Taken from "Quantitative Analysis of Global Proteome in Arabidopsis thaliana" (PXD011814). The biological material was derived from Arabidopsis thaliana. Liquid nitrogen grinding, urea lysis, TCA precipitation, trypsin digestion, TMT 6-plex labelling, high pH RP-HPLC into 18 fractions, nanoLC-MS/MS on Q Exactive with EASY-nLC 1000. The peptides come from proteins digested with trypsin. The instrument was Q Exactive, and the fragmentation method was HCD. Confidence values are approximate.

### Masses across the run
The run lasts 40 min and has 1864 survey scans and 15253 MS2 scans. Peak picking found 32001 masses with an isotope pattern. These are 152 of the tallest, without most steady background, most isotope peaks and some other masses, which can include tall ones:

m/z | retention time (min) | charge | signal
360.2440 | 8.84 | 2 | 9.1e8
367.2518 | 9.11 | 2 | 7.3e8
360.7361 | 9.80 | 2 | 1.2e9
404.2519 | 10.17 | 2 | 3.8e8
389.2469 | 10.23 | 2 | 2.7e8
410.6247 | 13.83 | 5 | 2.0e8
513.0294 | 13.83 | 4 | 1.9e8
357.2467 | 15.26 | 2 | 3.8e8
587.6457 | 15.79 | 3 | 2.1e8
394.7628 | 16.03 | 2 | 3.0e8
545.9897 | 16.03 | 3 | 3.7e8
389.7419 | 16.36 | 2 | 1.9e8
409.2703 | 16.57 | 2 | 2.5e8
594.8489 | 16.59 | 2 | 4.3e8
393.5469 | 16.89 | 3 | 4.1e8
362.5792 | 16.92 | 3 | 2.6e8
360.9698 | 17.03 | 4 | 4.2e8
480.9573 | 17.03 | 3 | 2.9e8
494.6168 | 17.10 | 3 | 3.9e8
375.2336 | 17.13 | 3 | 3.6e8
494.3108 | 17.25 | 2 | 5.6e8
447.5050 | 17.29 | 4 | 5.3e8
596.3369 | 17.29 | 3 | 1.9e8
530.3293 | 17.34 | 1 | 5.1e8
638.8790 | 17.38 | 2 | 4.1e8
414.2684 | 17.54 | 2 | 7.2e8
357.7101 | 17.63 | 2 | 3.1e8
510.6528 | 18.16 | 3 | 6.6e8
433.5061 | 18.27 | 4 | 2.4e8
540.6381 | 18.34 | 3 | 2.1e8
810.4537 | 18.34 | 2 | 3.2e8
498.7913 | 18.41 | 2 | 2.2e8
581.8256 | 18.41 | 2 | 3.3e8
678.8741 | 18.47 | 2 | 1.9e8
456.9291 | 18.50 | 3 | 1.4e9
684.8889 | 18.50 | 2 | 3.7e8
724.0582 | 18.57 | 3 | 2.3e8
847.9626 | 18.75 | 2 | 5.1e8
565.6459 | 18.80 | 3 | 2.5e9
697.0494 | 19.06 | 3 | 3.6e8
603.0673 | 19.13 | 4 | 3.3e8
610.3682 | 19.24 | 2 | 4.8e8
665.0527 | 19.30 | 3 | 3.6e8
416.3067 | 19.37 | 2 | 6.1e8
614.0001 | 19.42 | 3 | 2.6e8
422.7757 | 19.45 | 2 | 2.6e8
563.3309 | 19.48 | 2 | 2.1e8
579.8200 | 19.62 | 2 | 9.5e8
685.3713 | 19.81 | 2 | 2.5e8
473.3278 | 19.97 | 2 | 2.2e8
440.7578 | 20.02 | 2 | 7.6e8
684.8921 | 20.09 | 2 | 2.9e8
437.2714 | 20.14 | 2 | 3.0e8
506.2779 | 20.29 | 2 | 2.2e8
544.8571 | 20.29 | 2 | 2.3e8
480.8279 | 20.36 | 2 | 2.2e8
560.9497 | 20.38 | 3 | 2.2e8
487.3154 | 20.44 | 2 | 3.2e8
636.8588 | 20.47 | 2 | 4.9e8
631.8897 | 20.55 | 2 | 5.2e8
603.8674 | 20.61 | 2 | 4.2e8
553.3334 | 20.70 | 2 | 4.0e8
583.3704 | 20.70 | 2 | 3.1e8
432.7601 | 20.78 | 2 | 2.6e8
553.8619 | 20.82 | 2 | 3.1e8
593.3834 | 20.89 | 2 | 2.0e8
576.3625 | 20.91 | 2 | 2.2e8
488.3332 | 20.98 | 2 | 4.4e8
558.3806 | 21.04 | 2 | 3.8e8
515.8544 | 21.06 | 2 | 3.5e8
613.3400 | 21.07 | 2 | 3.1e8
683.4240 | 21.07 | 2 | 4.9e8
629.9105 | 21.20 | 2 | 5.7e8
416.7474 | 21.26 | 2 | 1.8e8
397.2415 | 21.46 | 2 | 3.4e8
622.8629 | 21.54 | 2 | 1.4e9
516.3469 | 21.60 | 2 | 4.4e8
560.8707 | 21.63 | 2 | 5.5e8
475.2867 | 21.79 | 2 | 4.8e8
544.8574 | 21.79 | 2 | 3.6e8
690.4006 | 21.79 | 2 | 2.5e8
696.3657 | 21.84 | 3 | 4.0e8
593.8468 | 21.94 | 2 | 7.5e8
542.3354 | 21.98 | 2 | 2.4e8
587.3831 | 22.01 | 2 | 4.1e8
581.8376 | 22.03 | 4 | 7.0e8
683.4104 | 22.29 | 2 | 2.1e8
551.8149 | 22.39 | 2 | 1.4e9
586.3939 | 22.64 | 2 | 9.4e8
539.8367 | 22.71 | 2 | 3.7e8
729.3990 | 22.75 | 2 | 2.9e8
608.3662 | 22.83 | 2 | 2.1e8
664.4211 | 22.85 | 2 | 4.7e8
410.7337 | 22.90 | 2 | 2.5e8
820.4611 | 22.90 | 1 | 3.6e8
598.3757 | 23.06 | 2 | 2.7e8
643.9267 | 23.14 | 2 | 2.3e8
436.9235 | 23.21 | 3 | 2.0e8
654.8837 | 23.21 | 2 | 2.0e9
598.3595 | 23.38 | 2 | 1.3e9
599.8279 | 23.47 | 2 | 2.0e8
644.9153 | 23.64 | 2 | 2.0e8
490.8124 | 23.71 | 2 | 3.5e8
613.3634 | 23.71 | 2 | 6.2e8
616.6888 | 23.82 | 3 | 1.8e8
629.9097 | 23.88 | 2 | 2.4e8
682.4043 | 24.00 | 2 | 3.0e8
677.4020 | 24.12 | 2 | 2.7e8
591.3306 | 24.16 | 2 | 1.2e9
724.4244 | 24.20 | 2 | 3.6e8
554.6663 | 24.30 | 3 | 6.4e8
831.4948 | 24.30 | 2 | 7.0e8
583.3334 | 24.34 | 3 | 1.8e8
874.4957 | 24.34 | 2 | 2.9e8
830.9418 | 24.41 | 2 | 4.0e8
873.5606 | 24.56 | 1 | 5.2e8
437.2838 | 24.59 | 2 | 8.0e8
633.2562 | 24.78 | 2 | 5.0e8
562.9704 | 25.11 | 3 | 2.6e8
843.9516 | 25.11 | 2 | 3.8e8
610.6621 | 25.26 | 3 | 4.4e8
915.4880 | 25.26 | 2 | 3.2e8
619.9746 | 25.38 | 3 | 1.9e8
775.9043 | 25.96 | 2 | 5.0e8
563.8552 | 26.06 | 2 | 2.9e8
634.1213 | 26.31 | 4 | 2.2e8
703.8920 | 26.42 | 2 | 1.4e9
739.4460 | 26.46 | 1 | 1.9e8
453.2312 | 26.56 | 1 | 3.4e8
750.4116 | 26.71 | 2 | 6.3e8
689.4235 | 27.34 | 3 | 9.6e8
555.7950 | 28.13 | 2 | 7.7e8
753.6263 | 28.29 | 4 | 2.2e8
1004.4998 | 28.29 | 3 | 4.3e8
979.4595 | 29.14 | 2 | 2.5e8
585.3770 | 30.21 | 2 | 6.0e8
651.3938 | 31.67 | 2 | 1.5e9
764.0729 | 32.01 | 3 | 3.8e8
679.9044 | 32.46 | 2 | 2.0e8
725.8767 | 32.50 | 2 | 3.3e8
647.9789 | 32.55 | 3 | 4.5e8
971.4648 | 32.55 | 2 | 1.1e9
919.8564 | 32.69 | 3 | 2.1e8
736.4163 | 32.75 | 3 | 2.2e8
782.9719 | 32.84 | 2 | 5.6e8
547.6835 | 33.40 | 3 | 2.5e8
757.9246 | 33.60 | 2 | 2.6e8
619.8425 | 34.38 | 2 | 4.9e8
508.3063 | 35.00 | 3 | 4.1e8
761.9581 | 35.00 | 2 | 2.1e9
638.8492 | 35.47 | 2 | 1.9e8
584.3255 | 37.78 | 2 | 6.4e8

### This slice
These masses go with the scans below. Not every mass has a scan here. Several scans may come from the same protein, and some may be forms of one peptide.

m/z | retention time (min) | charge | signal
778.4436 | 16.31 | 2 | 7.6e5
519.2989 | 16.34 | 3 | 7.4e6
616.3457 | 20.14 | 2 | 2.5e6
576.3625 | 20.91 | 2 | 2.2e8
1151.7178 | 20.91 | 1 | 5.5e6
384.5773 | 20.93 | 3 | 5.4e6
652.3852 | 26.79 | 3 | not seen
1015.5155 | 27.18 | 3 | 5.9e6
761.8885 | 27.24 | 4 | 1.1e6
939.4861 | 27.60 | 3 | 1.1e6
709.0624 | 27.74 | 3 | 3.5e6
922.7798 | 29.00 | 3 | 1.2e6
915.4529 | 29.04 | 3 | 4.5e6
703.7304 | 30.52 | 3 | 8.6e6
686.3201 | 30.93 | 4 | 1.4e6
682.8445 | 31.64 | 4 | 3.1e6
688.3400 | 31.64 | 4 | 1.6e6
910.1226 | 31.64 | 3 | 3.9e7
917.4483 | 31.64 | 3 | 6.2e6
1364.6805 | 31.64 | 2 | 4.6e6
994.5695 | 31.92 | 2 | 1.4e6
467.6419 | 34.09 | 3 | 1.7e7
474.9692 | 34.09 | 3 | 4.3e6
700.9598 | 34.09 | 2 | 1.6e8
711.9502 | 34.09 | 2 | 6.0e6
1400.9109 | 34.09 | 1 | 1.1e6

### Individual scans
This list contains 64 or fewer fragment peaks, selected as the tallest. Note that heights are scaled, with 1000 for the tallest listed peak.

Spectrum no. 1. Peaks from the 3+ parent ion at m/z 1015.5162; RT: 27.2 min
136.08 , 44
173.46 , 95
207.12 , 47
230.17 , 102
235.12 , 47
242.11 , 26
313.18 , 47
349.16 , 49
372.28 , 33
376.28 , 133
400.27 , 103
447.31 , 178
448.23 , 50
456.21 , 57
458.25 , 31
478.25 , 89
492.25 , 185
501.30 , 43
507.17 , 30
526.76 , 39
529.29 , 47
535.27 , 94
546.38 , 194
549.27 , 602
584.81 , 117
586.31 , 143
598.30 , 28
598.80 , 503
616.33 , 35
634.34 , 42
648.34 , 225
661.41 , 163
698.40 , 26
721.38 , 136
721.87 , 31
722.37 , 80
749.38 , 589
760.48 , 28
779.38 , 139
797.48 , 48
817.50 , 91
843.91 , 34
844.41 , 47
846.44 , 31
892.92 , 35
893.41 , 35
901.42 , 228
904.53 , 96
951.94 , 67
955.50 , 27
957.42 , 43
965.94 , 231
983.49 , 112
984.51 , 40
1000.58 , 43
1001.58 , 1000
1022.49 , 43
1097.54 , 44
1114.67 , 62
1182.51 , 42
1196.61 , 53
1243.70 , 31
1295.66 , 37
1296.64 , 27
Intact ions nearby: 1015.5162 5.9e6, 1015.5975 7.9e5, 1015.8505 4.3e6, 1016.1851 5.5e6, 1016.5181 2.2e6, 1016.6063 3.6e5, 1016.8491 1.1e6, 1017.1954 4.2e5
Identified fragments:
imm Y: 136.08
int(PH-CO): 207.12
tag ion: 230.17
int(PH): 235.12
int(PSG): 242.11
int(NVV): 313.18
int(PHN): 349.16
y1+: 376.28
y2+: 447.31
int(PHNV): 448.23
int(PSGVD): 456.21
b2+: 458.25
b7++: 492.25
y8++: 501.30
int(FDED): 507.17
b3+: 529.29
y3+: 546.38
b8++: 549.27
b4+: 586.31
b9++: 598.80
b10++: 648.34
y4+: 661.41
a5+: 721.38
b11++: 721.87
b5+: 749.38
y5+: 760.48
b12++: 779.38
y6+: 817.50
b13++: 843.91
b13++ 13C: 844.41
b6+: 846.44
b14-NH3++: 892.92
b14++: 901.42
y7+: 904.53
b15-NH3++: 957.42
b15++: 965.94
b7+: 983.49
y8+: 1001.58
b16++: 1022.49
b8+: 1097.54
y9+: 1114.67
b9+: 1196.61
y10+: 1243.70
b10+: 1295.66
Possible peptides:
  [TMT6plex]-NNAGYPHNVVFDEDEIPSGVDVAK[TMT6plex], probability 99%

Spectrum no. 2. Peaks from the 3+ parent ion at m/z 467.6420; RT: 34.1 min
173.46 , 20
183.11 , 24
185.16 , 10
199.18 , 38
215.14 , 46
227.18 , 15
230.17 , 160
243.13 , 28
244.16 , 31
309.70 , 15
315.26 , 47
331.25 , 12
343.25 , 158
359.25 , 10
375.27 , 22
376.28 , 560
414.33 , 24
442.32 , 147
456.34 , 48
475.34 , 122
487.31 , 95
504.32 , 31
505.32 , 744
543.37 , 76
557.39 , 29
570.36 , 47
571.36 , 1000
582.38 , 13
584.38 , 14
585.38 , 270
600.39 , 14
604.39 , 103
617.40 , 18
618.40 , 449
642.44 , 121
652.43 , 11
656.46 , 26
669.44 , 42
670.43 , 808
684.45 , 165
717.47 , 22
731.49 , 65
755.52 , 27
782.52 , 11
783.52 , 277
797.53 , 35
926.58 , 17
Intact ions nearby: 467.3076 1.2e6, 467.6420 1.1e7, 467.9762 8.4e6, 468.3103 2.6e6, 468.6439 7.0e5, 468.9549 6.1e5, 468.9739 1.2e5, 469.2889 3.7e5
Identified fragments:
int(LL-CO): 199.18
int(LE-CO): 215.14
int(LL): 227.18
tag ion: 230.17
int(LE): 243.13
y2-H2O++: 244.16
y3++: 309.70
a1+: 315.26
b1+: 343.25
y1-NH3+: 359.25
y1+: 376.28
a2+: 414.33
b2+: 442.32
y2-H2O+: 487.31
y2+: 505.32
a3+: 543.37
b3+: 571.36
y3-H2O+: 600.39
y3+: 618.40
a4+: 642.44
b4-H2O+: 652.43
b4+: 670.43
y4+: 731.49
a5+: 755.52
b5+: 783.52
Possible peptides:
  [TMT6plex]-LVEVLLEK[TMT6plex], probability 99%

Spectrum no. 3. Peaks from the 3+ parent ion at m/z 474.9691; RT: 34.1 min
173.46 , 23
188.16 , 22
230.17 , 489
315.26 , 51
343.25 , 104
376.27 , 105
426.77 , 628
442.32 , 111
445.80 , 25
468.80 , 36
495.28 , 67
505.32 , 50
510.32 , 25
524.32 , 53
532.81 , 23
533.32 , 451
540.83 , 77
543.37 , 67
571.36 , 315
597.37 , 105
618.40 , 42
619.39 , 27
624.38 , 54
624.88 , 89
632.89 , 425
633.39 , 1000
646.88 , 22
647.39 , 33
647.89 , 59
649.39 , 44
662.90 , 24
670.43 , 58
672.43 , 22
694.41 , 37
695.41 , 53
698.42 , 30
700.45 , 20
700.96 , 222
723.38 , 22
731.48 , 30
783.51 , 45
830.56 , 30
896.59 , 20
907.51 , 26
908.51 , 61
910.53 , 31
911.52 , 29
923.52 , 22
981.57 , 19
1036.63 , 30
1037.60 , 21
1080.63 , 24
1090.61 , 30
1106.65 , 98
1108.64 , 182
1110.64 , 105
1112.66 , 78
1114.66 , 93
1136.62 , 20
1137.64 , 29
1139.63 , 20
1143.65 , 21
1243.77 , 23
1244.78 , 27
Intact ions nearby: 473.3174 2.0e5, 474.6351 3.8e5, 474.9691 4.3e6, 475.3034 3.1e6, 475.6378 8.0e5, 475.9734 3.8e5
Against scan 2, this peptide measures about 21.98 Da heavier. The peaks in common include scan 2's b1+, b2+, b3+, b4+, b5+ and y1+.
Identified fragments:
tag ion: 230.17
a1+: 315.26
b1+: 343.25
y1+: 376.27
y5++: 426.77
b2+: 442.32
y7++: 540.83
a3+: 543.37
b3+: 571.36
b4+: 670.43
b5+: 783.51
b6+: 896.59
y6+: 981.57
y7+: 1080.63
Possible peptides:
  [TMT6plex]-LVEVLLEK[TMT6plex] with a sodium ion in place of a proton (+21.982 Da) (unlocalised), probability 90%

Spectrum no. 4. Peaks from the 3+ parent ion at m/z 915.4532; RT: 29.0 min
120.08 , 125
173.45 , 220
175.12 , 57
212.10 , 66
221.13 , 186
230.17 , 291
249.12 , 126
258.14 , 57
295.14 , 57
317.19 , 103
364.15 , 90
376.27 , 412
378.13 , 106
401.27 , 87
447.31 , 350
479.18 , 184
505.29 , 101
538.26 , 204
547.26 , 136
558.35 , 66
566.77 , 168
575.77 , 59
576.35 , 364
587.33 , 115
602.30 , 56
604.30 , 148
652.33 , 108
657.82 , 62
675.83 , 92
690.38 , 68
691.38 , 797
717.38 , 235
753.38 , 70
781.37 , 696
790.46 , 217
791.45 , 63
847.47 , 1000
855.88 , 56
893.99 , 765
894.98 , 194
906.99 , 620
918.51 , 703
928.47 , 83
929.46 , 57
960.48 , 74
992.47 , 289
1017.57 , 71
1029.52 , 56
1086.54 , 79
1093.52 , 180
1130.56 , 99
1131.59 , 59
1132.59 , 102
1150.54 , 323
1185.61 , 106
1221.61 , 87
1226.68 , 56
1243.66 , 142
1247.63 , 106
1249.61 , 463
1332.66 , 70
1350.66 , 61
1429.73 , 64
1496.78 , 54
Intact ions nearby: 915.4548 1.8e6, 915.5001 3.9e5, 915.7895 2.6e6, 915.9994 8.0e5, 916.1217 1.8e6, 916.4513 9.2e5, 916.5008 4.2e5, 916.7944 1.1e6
Identified fragments:
imm F: 120.08
int(PN): 212.10
int(TF-CO): 221.13
tag ion: 230.17
int(TF): 249.12
int(TGV): 258.14
int(TFD): 364.15
y1+: 376.27
int(FDD): 378.13
y2+: 447.31
int(TFDD): 479.18
b2+: 505.29
y3-H2O+: 558.35
y3+: 576.35
b3+: 652.33
y4+: 691.38
b4-CH4SO+: 717.38
a4+: 753.38
b4+: 781.37
y6+: 847.47
y7+: 918.51
b6-CH4SO+: 928.47
b6+: 992.47
y8+: 1017.57
b7-CH4SO+: 1029.52
b8-CH4SO+: 1086.54
b7+: 1093.52
b8+: 1150.54
b9-CH4SO+: 1185.61
a9+: 1221.61
y10+: 1247.63
b9+: 1249.61
b10-H2O+: 1332.66
b10+: 1350.66
Possible peptides:
  [TMT6plex]-FQM[Oxidation]EPNTGVTFDDVAGVDEAK[TMT6plex], probability 99%

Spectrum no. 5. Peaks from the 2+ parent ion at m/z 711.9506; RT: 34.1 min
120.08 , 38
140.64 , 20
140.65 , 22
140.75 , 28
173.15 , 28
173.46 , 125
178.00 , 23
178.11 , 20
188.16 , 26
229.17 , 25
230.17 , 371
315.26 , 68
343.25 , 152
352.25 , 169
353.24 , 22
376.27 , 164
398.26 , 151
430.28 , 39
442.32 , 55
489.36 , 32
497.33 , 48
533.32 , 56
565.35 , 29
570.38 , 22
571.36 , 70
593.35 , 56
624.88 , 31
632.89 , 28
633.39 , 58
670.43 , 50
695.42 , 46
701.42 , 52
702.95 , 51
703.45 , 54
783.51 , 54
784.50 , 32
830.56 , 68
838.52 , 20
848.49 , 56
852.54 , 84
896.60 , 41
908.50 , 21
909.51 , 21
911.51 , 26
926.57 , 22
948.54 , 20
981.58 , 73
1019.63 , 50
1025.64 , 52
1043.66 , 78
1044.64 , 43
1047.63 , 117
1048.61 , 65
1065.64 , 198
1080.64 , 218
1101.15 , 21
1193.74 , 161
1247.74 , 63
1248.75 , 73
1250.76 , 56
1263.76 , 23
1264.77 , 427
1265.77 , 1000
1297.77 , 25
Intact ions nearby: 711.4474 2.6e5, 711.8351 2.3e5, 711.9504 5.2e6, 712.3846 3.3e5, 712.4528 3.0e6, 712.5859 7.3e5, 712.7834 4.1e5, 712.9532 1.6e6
Same neutral mass as scan 3, at another charge and at about the same time. Recurring here: scan 3's b2+, b3+, b4+, b5+, b6+, y1+, y6+ and y7+.
Identified fragments:
tag ion: 230.17
a1+: 315.26
b1+: 343.25
y1+: 376.27
b2+: 442.32
b3+: 571.36
b4+: 670.43
precursor-H2O++: 702.95
precursor-NH3++: 703.45
b5+: 783.51
y5+: 852.54
b6+: 896.60
y6+: 981.58
a7+: 1019.63
b7+: 1047.63
y7+: 1080.64
Possible peptides:
  [TMT6plex]-LVEVLLEK[TMT6plex] with a sodium ion in place of a proton (+21.982 Da) (unlocalised), probability 90%

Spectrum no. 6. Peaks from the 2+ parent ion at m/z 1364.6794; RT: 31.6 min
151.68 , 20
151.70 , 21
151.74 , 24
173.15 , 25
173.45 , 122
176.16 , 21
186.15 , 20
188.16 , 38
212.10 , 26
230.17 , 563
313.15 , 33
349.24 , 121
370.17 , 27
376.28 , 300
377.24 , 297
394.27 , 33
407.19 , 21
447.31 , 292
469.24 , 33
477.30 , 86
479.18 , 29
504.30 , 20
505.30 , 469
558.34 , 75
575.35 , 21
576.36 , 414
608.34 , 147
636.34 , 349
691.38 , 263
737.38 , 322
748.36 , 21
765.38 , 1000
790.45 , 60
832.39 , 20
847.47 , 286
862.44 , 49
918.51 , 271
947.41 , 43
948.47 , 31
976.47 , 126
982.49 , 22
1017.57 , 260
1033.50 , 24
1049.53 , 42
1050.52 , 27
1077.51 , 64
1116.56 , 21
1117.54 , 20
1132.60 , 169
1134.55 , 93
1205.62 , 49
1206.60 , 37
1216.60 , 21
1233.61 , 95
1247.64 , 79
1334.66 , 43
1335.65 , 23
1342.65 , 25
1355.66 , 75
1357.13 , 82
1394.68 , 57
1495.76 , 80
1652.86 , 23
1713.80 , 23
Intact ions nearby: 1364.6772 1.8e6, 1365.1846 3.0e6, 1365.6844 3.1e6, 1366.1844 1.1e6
Against scan 4, the neutral mass is about 15.99 Da lighter. Recurring here: that scan's y1+, y2+, y3+, y4+, y6+, y7+, y8+ and y10+. Shifted by that mass: that scan's b3+ to 636.34, b4+ to 765.38, b6+ to 976.47, b7+ to 1077.51, b8+ to 1134.55.
Identified fragments:
int(PN): 212.10
tag ion: 230.17
int(PNT): 313.15
a1+: 349.24
int(PNTG): 370.17
y1+: 376.28
b1+: 377.24
y2+: 447.31
int(PNTGV): 469.24
a2+: 477.30
int(TFDD): 479.18
b2+: 505.30
y3-H2O+: 558.34
y3+: 576.36
a3+: 608.34
b3+: 636.34
y4+: 691.38
a4+: 737.38
b4-NH3+: 748.36
b4+: 765.38
y5+: 790.45
y6+: 847.47
b5+: 862.44
y7+: 918.51
b6+: 976.47
y17++: 982.49
y8+: 1017.57
a7+: 1049.53
b7+: 1077.51
y9+: 1132.60
b8+: 1134.55
a9+: 1205.62
b9+: 1233.61
y10+: 1247.64
b10+: 1334.66
precursor-H2O++: 1355.66
y12+: 1495.76
Possible peptides:
  [TMT6plex]-FQMEPNTGVTFDDVAGVDEAK[TMT6plex], probability 99%

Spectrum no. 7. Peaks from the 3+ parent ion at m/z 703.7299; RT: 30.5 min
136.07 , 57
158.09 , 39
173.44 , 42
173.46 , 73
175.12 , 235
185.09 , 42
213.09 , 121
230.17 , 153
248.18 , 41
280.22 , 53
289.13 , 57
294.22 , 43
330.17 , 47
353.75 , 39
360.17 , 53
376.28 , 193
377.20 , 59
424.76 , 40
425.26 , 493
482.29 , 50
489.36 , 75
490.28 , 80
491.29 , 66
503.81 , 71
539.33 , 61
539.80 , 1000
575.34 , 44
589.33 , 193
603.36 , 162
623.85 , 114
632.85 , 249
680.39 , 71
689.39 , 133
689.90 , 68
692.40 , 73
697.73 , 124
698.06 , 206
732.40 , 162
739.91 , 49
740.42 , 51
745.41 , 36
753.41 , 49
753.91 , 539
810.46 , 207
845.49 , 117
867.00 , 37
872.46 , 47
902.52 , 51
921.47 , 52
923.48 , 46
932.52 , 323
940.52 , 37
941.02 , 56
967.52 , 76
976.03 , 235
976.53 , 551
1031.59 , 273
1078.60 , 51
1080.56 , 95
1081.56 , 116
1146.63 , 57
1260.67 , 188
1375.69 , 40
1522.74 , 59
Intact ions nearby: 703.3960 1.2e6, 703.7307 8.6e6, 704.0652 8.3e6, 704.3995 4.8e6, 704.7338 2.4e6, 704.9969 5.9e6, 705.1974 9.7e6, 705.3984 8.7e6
Identified fragments:
y1-NH3+: 158.09
y1+: 175.12
tag ion: 230.17
y2-NH3+: 289.13
b1++: 294.22
int(SLE): 330.17
y3-NH3+: 360.17
y3+: 377.20
b3++: 425.26
b4++: 482.29
y4+: 490.28
b5++: 539.80
b6++: 589.33
y5+: 603.36
b7-H2O++: 623.85
b7++: 632.85
b8-H2O++: 680.39
b8++: 689.39
precursor-H2O+++: 697.73
precursor-NH3+++: 698.06
y6+: 732.40
b9-NH3++: 745.41
b9++: 753.91
b10++: 810.46
y7+: 845.49
b11++: 867.00
b12++: 902.52
y8+: 932.52
y9+: 1031.59
b5+: 1078.60
y10+: 1146.63
y11+: 1260.67
y12+: 1375.69
Possible peptides:
  [TMT6plex]-K[TMT6plex]FDNDVSLEIIAMR, probability 99%

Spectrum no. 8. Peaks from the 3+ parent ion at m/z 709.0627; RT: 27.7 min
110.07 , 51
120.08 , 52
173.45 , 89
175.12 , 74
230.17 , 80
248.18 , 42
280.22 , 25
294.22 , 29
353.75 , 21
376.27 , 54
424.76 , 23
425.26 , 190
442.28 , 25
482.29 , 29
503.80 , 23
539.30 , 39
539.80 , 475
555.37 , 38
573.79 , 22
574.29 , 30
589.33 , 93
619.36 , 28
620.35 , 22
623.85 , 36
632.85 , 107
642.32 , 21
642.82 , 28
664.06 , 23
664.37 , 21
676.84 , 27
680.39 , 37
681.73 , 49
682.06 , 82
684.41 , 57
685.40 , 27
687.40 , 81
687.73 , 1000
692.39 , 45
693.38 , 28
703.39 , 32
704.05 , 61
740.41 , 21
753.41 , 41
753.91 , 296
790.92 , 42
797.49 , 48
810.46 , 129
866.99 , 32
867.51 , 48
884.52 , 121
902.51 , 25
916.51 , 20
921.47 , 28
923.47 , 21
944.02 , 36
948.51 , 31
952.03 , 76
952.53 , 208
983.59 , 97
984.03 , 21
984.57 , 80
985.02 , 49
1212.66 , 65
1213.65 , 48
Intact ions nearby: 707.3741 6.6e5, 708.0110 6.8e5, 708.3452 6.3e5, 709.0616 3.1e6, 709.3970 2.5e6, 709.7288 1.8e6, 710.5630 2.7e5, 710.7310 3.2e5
Compared with scan 7, the neutral mass is about 16.00 Da heavier. Shared peaks include scan 7's b5++, b6++, b7++, b9++, b10++, b11++, b12++ and y1+. Shifted by that mass: scan 7's y5+ to 619.36, y8+ to 948.51.
Identified fragments:
imm F: 120.08
y1+: 175.12
tag ion: 230.17
b1++: 294.22
b3++: 425.26
y4-CH4SO+: 442.28
b4++: 482.29
b5++: 539.80
b6++: 589.33
y5+: 619.36
b7-H2O++: 623.85
b7++: 632.85
b8-H2O++: 680.39
precursor-CH4SO+++: 687.73
precursor-NH3+++: 703.39
b9++: 753.91
y7-CH4SO+: 797.49
b10++: 810.46
b11++: 866.99
y8-CH4SO+: 884.52
b12++: 902.51
y8+: 948.51
y9-CH4SO+: 983.59
y11-CH4SO+: 1212.66
Possible peptides:
  [TMT6plex]-K[TMT6plex]FDNDVSLEIIAM[Oxidation]R, probability 99%

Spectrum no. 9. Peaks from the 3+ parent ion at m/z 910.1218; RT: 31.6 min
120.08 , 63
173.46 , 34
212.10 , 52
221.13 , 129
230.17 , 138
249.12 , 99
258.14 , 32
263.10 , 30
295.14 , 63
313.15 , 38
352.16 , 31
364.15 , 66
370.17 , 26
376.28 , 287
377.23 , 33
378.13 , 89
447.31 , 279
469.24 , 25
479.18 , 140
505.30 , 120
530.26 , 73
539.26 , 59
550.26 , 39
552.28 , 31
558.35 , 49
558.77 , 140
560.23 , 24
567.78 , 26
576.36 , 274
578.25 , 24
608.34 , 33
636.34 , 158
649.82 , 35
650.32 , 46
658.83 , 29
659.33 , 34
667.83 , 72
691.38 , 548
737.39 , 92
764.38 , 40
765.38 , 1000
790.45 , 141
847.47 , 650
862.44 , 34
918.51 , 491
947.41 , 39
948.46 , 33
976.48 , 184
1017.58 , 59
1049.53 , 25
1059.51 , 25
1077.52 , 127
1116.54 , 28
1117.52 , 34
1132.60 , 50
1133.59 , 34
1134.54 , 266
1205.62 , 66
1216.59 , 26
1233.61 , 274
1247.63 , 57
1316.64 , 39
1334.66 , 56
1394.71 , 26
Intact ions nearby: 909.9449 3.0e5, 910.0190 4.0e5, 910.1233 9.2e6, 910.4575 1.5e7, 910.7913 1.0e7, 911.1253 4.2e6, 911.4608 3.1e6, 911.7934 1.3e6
The same neutral mass as scan 6, at another charge and at about the same time. Recurring here: scan 6's y3+, y4+, y5+, y6+, y7+, y8+, y9+ and y10+.
Identified fragments:
imm F: 120.08
int(PN): 212.10
int(TF-CO): 221.13
tag ion: 230.17
int(TF): 249.12
int(TGV): 258.14
int(FD): 263.10
int(PNT-H2O): 295.14
int(PNT): 313.15
int(TFD): 364.15
int(PNTG): 370.17
y1+: 376.28
int(FDD): 378.13
y2+: 447.31
int(PNTGV): 469.24
int(TFDD): 479.18
b2+: 505.30
y3-H2O+: 558.35
y3+: 576.36
a3+: 608.34
b3+: 636.34
y4+: 691.38
a4+: 737.39
b4+: 765.38
y5+: 790.45
y6+: 847.47
b5+: 862.44
y7+: 918.51
b6+: 976.48
y8+: 1017.58
a7+: 1049.53
b7-H2O+: 1059.51
b7+: 1077.52
b8-H2O+: 1116.54
b8-NH3+: 1117.52
y9+: 1132.60
b8+: 1134.54
a9+: 1205.62
b9-NH3+: 1216.59
b9+: 1233.61
y10+: 1247.63
b10-H2O+: 1316.64
b10+: 1334.66
y11+: 1394.71
Possible peptides:
  [TMT6plex]-FQMEPNTGVTFDDVAGVDEAK[TMT6plex], probability 99%

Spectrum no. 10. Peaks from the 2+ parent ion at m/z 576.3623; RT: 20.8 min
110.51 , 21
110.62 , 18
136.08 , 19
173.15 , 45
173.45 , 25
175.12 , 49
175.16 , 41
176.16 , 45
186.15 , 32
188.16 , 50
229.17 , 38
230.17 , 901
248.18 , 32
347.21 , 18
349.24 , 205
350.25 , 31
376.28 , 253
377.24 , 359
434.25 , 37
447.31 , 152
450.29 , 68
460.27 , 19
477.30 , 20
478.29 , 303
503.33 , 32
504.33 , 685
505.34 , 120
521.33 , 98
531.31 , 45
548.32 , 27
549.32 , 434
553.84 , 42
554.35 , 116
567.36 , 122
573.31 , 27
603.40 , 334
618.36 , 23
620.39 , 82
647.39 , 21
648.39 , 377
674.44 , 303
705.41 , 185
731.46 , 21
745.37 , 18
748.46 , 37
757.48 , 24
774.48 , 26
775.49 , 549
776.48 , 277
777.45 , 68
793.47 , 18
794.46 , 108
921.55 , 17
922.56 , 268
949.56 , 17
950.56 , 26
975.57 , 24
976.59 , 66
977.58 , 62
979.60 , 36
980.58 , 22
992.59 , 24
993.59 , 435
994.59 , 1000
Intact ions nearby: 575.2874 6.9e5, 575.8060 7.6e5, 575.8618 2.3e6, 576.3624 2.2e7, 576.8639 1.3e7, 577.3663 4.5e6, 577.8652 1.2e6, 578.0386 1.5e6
Identified fragments:
tag ion: 230.17
a1+: 349.24
y1+: 376.28
b1+: 377.24
y2+: 447.31
a2+: 450.29
b2-H2O+: 460.27
b2+: 478.29
y3+: 504.33
a3+: 521.33
b3-H2O+: 531.31
b3+: 549.32
precursor-H2O++: 567.36
y4+: 603.40
a4+: 620.39
b4+: 648.39
y5+: 674.44
b5+: 705.41
y6-H2O+: 757.48
y6+: 775.49
Possible peptides:
  [TMT6plex]-FTAVGAK[TMT6plex], probability 99%

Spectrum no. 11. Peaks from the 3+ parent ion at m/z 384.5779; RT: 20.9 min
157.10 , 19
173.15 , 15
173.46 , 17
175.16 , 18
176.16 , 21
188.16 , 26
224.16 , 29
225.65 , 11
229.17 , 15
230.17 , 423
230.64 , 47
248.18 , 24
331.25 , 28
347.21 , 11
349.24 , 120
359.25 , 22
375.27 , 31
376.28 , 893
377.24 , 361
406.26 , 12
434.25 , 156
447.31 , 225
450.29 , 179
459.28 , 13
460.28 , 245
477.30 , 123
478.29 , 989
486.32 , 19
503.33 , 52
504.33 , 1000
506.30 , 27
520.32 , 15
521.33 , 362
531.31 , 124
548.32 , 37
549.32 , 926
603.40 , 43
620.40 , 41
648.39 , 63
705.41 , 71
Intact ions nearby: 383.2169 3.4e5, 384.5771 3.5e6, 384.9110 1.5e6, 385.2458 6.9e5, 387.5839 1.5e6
Same neutral mass as scan 10, at another charge and at about the same time. Recurring here: that scan's b2+, b3+, b4+, b5+, y1+, y2+, y3+ and y4+.
Identified fragments:
int(VG): 157.10
y2++: 224.16
tag ion: 230.17
a1+: 349.24
y1-NH3+: 359.25
y1+: 376.28
b1+: 377.24
y2+: 447.31
a2+: 450.29
b2-H2O+: 460.28
b2+: 478.29
y3-H2O+: 486.32
y3+: 504.33
a3+: 521.33
b3-H2O+: 531.31
b3+: 549.32
y4+: 603.40
a4+: 620.40
b4+: 648.39
b5+: 705.41
Possible peptides:
  [TMT6plex]-FTAVGAK[TMT6plex], probability 99%

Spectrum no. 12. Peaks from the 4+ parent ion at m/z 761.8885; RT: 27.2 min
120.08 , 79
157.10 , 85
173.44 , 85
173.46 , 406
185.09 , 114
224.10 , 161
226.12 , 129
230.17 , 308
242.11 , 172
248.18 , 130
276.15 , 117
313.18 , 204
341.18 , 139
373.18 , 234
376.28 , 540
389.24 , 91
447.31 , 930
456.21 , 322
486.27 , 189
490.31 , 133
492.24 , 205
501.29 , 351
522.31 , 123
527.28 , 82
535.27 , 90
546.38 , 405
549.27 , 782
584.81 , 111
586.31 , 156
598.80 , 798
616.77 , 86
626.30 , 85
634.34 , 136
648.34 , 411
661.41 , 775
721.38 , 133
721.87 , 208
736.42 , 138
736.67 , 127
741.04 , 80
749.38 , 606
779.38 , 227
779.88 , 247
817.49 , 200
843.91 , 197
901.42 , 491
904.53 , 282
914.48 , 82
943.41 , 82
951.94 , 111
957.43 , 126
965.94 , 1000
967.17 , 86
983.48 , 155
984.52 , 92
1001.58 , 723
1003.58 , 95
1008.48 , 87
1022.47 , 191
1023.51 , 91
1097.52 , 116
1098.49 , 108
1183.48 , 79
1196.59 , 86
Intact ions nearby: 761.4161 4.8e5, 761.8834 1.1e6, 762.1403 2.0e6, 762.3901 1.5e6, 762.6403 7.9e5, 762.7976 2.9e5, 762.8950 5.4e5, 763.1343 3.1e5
Same neutral mass as scan 1, in a different charge state and at about the same time. The peaks in common include that scan's y1+, y2+, y3+, y4+, y6+, y7+, y8+ and y8++.
Identified fragments:
imm F: 120.08
int(GV): 157.10
int(PS): 185.09
int(PSG-H2O): 224.10
tag ion: 230.17
int(PSG): 242.11
int(NVV): 313.18
int(PSGV): 341.18
y1+: 376.28
y2+: 447.31
int(PSGVD): 456.21
b7++: 492.24
y8++: 501.29
y3+: 546.38
b8++: 549.27
b4+: 586.31
b9++: 598.80
b10++: 648.34
y4+: 661.41
a5+: 721.38
b11++: 721.87
b5+: 749.38
b12++: 779.38
b12++ 13C: 779.88
y6+: 817.49
b13++: 843.91
b14++: 901.42
y7+: 904.53
b15-NH3++: 957.43
b15++: 965.94
b7+: 983.48
y8+: 1001.58
b16++: 1022.47
b8+: 1097.52
b9+: 1196.59
Possible peptides:
  [TMT6plex]-NNAGYPHNVVFDEDEIPSGVDVAK[TMT6plex], probability 99%

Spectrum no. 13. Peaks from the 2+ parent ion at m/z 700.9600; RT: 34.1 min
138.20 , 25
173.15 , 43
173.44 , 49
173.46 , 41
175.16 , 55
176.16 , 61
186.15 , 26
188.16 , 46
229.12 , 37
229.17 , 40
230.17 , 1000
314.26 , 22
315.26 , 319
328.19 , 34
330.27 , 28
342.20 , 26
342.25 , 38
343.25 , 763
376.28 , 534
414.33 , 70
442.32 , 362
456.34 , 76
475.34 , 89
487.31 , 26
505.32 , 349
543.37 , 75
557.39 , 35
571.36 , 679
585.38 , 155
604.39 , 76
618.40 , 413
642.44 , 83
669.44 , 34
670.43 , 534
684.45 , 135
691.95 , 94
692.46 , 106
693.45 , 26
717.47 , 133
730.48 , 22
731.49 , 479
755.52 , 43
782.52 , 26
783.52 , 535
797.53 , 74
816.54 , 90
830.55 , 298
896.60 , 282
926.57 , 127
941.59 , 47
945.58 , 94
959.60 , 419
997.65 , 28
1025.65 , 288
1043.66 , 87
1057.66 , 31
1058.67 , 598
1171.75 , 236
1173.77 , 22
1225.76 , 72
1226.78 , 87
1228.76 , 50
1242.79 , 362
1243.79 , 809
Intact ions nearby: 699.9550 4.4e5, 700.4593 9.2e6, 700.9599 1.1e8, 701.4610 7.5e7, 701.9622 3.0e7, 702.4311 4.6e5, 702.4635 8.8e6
Same neutral mass as scan 2, in a different charge state and at about the same time. Recurring here: scan 2's b2+, b3+, b4+, b5+, y1+, y2+, y3+ and y4+.
Identified fragments:
int(VE): 229.12
tag ion: 230.17
a1+: 315.26
int(VEV): 328.19
int(EVL): 342.20
b1+: 343.25
y1+: 376.28
a2+: 414.33
b2+: 442.32
y2-H2O+: 487.31
y2+: 505.32
a3+: 543.37
b3+: 571.36
y3+: 618.40
a4+: 642.44
b4+: 670.43
precursor-H2O++: 691.95
precursor-H2O++ 13C: 692.46
y4+: 731.49
a5+: 755.52
b5+: 783.52
y5+: 830.55
b6+: 896.60
y6-H2O+: 941.59
y6+: 959.60
a7+: 997.65
b7+: 1025.65
y7+: 1058.67
Possible peptides:
  [TMT6plex]-LVEVLLEK[TMT6plex], probability 99%

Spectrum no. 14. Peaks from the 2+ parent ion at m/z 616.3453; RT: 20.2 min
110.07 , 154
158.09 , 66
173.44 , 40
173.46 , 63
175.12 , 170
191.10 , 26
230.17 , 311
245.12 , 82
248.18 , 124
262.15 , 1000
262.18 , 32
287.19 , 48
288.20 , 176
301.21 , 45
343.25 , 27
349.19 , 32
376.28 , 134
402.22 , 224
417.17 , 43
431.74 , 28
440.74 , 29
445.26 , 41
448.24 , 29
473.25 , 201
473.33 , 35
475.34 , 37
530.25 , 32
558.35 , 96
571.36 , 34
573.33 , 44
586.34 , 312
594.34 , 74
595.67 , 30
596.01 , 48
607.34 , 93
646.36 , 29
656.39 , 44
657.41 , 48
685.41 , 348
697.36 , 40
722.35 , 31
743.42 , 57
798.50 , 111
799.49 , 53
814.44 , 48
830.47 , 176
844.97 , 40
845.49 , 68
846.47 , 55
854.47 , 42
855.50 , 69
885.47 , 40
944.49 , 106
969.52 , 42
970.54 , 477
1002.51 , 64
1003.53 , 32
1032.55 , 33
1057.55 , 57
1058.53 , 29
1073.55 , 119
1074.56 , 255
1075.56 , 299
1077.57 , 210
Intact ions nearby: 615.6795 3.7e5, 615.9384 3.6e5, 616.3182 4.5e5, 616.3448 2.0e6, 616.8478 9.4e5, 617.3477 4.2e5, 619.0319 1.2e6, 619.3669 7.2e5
Identified fragments:
y1-NH3+: 158.09
y1+: 175.12
tag ion: 230.17
y2-NH3+: 245.12
y2+: 262.15
b1+: 287.19
b2+: 402.22
y4-NH3+: 417.17
a3+: 445.26
b3+: 473.25
y5-NH3+: 530.25
a4+: 558.35
b4+: 586.34
precursor-H2O++: 607.34
a5+: 657.41
b5+: 685.41
b6+: 798.50
y8+: 830.47
b7+: 855.50
b8+: 970.54
Possible peptides:
  [TMT6plex]-GDAIVLGDSR, probability 99%

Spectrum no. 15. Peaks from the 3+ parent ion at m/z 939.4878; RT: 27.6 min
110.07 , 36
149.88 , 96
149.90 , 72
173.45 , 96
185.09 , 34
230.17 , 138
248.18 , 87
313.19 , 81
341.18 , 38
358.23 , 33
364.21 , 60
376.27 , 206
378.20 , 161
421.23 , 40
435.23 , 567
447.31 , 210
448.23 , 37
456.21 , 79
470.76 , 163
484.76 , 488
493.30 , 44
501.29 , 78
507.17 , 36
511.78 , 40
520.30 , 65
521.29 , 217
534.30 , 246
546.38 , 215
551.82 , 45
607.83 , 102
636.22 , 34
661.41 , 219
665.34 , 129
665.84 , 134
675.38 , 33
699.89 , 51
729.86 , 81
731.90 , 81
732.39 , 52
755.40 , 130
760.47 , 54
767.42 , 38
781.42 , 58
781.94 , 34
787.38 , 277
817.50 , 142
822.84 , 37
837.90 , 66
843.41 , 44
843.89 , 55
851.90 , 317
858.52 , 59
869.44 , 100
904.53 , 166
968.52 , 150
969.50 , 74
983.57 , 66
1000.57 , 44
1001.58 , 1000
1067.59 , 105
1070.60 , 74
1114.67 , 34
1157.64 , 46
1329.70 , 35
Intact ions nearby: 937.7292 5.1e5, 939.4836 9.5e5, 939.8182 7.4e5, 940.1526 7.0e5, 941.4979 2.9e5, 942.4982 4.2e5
Compared with scan 12, this peptide measures about 228.08 Da lighter. The peaks in common include that scan's y1+, y2+, y3+, y4+, y6+, y7+, y8+ and y8++. Shifted by that mass, divided by the ion's charge: that scan's b4+ to 358.23 (b2+ here), b5+ to 521.29 (b3+ here), b7+ to 755.40 (b5+ here), b7++ to 378.20 (b5++ here), b8+ to 869.44 (b6+ here).
Identified fragments:
imm H: 110.07
int(PS): 185.09
tag ion: 230.17
int(NVV): 313.19
int(PSGV): 341.18
b2+: 358.23
y1+: 376.27
b5++: 378.20
b6++: 435.23
y2+: 447.31
int(PSGVD): 456.21
b7++: 484.76
a3+: 493.30
y8++: 501.29
int(FDED): 507.17
b3+: 521.29
b8++: 534.30
y3+: 546.38
b9++: 607.83
y4+: 661.41
b10++: 665.34
b10++ 13C: 665.84
b11++: 729.86
b5+: 755.40
y5+: 760.47
b12++: 787.38
y6+: 817.50
b13++: 851.90
b6+: 869.44
y7+: 904.53
b7+: 968.52
y8-H2O+: 983.57
y8+: 1001.58
b8+: 1067.59
y9+: 1114.67
Possible peptides:
  [TMT6plex]-AGYPHNVVFDEDEIPSGVDVAK[TMT6plex], probability 99%

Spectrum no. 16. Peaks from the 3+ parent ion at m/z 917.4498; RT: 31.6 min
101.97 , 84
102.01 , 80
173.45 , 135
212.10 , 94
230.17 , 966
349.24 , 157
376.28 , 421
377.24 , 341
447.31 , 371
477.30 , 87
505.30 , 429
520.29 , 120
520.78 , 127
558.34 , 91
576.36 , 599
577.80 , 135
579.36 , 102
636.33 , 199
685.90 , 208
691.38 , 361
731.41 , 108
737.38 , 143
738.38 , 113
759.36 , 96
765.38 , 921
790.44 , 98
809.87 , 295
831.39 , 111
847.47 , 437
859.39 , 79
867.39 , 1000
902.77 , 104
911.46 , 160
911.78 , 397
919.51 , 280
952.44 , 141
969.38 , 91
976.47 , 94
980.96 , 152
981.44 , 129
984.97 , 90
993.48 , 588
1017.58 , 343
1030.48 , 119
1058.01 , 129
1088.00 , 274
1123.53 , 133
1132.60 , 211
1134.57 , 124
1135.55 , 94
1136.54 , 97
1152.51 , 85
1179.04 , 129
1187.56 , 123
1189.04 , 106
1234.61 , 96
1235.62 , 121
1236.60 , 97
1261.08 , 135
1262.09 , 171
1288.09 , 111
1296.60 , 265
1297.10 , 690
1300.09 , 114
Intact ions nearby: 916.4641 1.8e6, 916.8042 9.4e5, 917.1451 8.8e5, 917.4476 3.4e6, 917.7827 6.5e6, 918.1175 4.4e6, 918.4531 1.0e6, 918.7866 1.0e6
Relative to scan 6, the neutral mass is about 21.98 Da heavier. Recurring here: that scan's y1+, y2+, y3+, y4+, y5+, y6+, y8+ and y9+. Moved by the same mass, divided by the ion's charge: scan 6's y17++ to 993.48.
Identified fragments:
int(PN): 212.10
tag ion: 230.17
a1+: 349.24
y1+: 376.28
b1+: 377.24
y2+: 447.31
a2+: 477.30
b2+: 505.30
y3-H2O+: 558.34
y3+: 576.36
b3+: 636.33
y4+: 691.38
a4+: 737.38
y12++: 759.36
b4+: 765.38
y5+: 790.44
y6+: 847.47
precursor-H2O+++: 911.46
precursor-NH3+++: 911.78
b6+: 976.47
y17-NH3++: 984.97
y17++: 993.48
y8+: 1017.58
y18++: 1058.01
y19++: 1123.53
y9+: 1132.60
y20-NH3++: 1179.04
y20++: 1187.56
Possible peptides:
  [TMT6plex]-FQMEPNTGVTFDDVAGVDEAK[TMT6plex] with a sodium ion in place of a proton (+21.982 Da); the site is not settled, probability 90%

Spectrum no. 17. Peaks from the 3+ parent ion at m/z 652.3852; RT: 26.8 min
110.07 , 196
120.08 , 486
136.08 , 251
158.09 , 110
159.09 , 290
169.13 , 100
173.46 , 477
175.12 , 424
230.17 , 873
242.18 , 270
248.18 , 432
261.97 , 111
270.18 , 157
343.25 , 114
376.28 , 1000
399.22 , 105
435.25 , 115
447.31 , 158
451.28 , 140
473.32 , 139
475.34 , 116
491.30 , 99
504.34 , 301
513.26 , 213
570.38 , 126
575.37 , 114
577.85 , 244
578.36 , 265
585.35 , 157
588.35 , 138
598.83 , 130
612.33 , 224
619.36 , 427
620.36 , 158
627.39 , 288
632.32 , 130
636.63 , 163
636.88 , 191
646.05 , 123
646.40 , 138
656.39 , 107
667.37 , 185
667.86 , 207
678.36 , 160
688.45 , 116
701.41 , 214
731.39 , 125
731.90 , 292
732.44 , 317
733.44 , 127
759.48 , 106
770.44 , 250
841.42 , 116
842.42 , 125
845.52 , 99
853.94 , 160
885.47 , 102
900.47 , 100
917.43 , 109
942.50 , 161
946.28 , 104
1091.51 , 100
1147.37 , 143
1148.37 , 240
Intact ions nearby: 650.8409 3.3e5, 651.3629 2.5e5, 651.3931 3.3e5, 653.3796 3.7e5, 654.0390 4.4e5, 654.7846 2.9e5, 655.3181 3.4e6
Identified fragments:
tag ion: 230.17
y1+: 376.28
y2+: 447.31
y3+: 575.37
b5+: 585.35
b6+: 656.39
y4+: 688.45
y5+: 759.48
b7+: 770.44
Possible peptides:
  [TMT6plex]-AAAAAANVAANAALQAK[TMT6plex], probability 90%

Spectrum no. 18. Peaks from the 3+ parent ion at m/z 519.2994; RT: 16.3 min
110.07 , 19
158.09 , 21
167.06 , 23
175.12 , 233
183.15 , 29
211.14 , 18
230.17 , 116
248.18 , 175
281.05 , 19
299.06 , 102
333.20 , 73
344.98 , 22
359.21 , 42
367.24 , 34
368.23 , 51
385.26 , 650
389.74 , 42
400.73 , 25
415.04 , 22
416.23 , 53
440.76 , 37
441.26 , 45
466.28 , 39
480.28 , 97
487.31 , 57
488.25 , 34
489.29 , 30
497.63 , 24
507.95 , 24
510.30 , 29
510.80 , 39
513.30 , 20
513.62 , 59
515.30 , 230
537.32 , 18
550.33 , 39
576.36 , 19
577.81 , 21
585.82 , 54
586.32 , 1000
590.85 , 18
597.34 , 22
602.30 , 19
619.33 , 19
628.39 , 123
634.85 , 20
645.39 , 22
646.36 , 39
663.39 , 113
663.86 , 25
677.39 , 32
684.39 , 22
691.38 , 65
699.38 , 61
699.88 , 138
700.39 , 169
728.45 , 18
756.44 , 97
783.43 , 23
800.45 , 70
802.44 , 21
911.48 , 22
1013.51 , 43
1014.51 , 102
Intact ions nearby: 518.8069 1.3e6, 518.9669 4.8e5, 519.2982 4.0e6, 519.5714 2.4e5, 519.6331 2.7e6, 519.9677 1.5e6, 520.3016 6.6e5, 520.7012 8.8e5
Identified fragments:
y1-NH3+: 158.09
y1+: 175.12
int(PL-CO): 183.15
int(PL): 211.14
tag ion: 230.17
b1+: 359.21
y3-NH3+: 368.23
y3+: 385.26
b4++: 480.28
precursor-H2O+++: 513.30
precursor-NH3+++: 513.62
b6-NH3++: 577.81
b6++: 586.32
y5+: 597.34
b3+: 602.30
b7++: 634.85
int(NK[TMT6plex]PD): 684.39
b8++: 691.38
Possible peptides:
  [TMT6plex]-EENK[TMT6plex]PDPLR, probability 99%

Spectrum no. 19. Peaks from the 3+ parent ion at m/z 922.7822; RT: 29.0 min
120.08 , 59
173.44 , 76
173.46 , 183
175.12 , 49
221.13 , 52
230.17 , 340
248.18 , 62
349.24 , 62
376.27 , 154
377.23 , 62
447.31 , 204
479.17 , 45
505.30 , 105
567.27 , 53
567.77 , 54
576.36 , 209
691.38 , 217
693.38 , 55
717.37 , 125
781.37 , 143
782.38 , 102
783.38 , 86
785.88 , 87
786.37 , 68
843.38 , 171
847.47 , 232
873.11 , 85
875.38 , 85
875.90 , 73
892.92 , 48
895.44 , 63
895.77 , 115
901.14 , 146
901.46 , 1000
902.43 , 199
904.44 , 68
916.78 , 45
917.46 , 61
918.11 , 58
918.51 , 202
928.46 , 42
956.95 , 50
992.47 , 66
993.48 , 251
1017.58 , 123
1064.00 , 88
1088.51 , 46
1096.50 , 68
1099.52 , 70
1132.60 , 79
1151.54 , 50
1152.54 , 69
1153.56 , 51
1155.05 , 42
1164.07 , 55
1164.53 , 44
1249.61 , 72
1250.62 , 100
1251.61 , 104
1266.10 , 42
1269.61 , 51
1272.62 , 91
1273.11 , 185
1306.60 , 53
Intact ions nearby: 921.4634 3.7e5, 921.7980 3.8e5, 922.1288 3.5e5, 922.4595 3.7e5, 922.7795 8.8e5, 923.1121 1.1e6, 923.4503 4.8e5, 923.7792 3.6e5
Against scan 16, the neutral mass is about 16.00 Da heavier. The peaks in common include scan 16's y1+, y2+, y3+, y4+, y6+, y8+, y9+ and y17++. Moved by the same mass: scan 16's b4+ to 781.37, b6+ to 992.47.
Identified fragments:
imm F: 120.08
tag ion: 230.17
a1+: 349.24
y1+: 376.27
b1+: 377.23
y2+: 447.31
b2+: 505.30
y3+: 576.36
y4+: 691.38
b4-CH4SO+: 717.37
b4+: 781.37
y6+: 847.47
precursor-H2O+++: 916.78
y7+: 918.51
b6+: 992.47
y17++: 993.48
y8+: 1017.58
y9+: 1132.60
b9+: 1249.61
y10-H2O+: 1251.61
y10+: 1269.61
Possible peptides:
  [TMT6plex]-FQM[Oxidation]EPNTGVTFDDVAGVDEAK[TMT6plex] + a sodium ion in place of a proton (+21.982 Da) (site open), probability 90%

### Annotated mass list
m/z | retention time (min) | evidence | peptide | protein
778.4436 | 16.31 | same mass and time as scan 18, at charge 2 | [TMT6plex]-EENK[TMT6plex]PDPLR | SWO1
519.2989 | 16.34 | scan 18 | [TMT6plex]-EENK[TMT6plex]PDPLR | SWO1
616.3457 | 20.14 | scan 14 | [TMT6plex]-GDAIVLGDSR | SWO1
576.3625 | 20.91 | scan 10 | [TMT6plex]-FTAVGAK[TMT6plex] | FTSH2
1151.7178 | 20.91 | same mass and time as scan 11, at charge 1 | [TMT6plex]-FTAVGAK[TMT6plex] | FTSH2
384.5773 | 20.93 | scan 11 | [TMT6plex]-FTAVGAK[TMT6plex] | FTSH2
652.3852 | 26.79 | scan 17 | [TMT6plex]-AAAAAANVAANAALQAK[TMT6plex] | SWO1
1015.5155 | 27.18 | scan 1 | [TMT6plex]-NNAGYPHNVVFDEDEIPSGVDVAK[TMT6plex] | DRT112
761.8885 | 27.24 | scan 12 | [TMT6plex]-NNAGYPHNVVFDEDEIPSGVDVAK[TMT6plex] | DRT112
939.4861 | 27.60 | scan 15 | [TMT6plex]-AGYPHNVVFDEDEIPSGVDVAK[TMT6plex] | DRT112
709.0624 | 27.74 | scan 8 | [TMT6plex]-K[TMT6plex]FDNDVSLEIIAM[Oxidation]R | FTSH2
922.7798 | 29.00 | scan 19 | [TMT6plex]-FQM[Oxidation]EPNTGVTFDDVAGVDEAK[TMT6plex] and a sodium ion in place of a proton (+21.982 Da), position not fixed by the fragments | FTSH2 (or a close relative)
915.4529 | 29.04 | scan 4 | [TMT6plex]-FQM[Oxidation]EPNTGVTFDDVAGVDEAK[TMT6plex] | FTSH2 (or a close relative)
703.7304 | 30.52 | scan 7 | [TMT6plex]-K[TMT6plex]FDNDVSLEIIAMR | FTSH2
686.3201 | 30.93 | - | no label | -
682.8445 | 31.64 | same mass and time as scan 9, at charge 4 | [TMT6plex]-FQMEPNTGVTFDDVAGVDEAK[TMT6plex] | FTSH2 (or a close relative)
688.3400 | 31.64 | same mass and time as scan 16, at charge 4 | [TMT6plex]-FQMEPNTGVTFDDVAGVDEAK[TMT6plex] + a sodium ion in place of a proton (+21.982 Da) (site open) | FTSH2 (or a close relative)
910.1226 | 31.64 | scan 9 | [TMT6plex]-FQMEPNTGVTFDDVAGVDEAK[TMT6plex] | FTSH2 (or a close relative)
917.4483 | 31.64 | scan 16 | [TMT6plex]-FQMEPNTGVTFDDVAGVDEAK[TMT6plex] with a sodium ion in place of a proton (+21.982 Da) (unlocalised) | FTSH2 (or a close relative)
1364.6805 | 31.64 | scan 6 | [TMT6plex]-FQMEPNTGVTFDDVAGVDEAK[TMT6plex] | FTSH2 (or a close relative)
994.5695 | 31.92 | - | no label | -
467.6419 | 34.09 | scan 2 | [TMT6plex]-LVEVLLEK[TMT6plex] | FTSH2
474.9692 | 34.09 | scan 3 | [TMT6plex]-LVEVLLEK[TMT6plex] with a sodium ion in place of a proton (+21.982 Da) (unlocalised) | FTSH2
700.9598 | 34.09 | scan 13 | [TMT6plex]-LVEVLLEK[TMT6plex] | FTSH2
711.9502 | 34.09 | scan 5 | [TMT6plex]-LVEVLLEK[TMT6plex], carrying a sodium ion in place of a proton (+21.982 Da) at an undetermined site | FTSH2
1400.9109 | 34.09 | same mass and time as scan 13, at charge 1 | [TMT6plex]-LVEVLLEK[TMT6plex] | FTSH2

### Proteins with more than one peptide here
- Scans 1, 12 and 15: 2 peptides of Plastocyanin major isoform, chloroplastic (DRT112, P42699). These scans cover residues 99-122 of its 167 residues.
- Scans 2, 3, 4, 5, 6, 7, 8, 9, 10, 11, 13, 16 and 19: 4 peptides of ATP-dependent zinc metalloprotease FTSH 2, chloroplastic (FTSH2, O80860). These scans cover residues 216-236, 252-258, 414-427 and 647-654 of its 695 residues. 1 of the peptides could also come from a close relative.
- Scans 14, 17 and 18: 3 peptides of Protein SWOLLEN 1 (SWO1, F4JP43). These scans cover residues 722-731, 1343-1359 and 1797-1805 of its 2037 residues.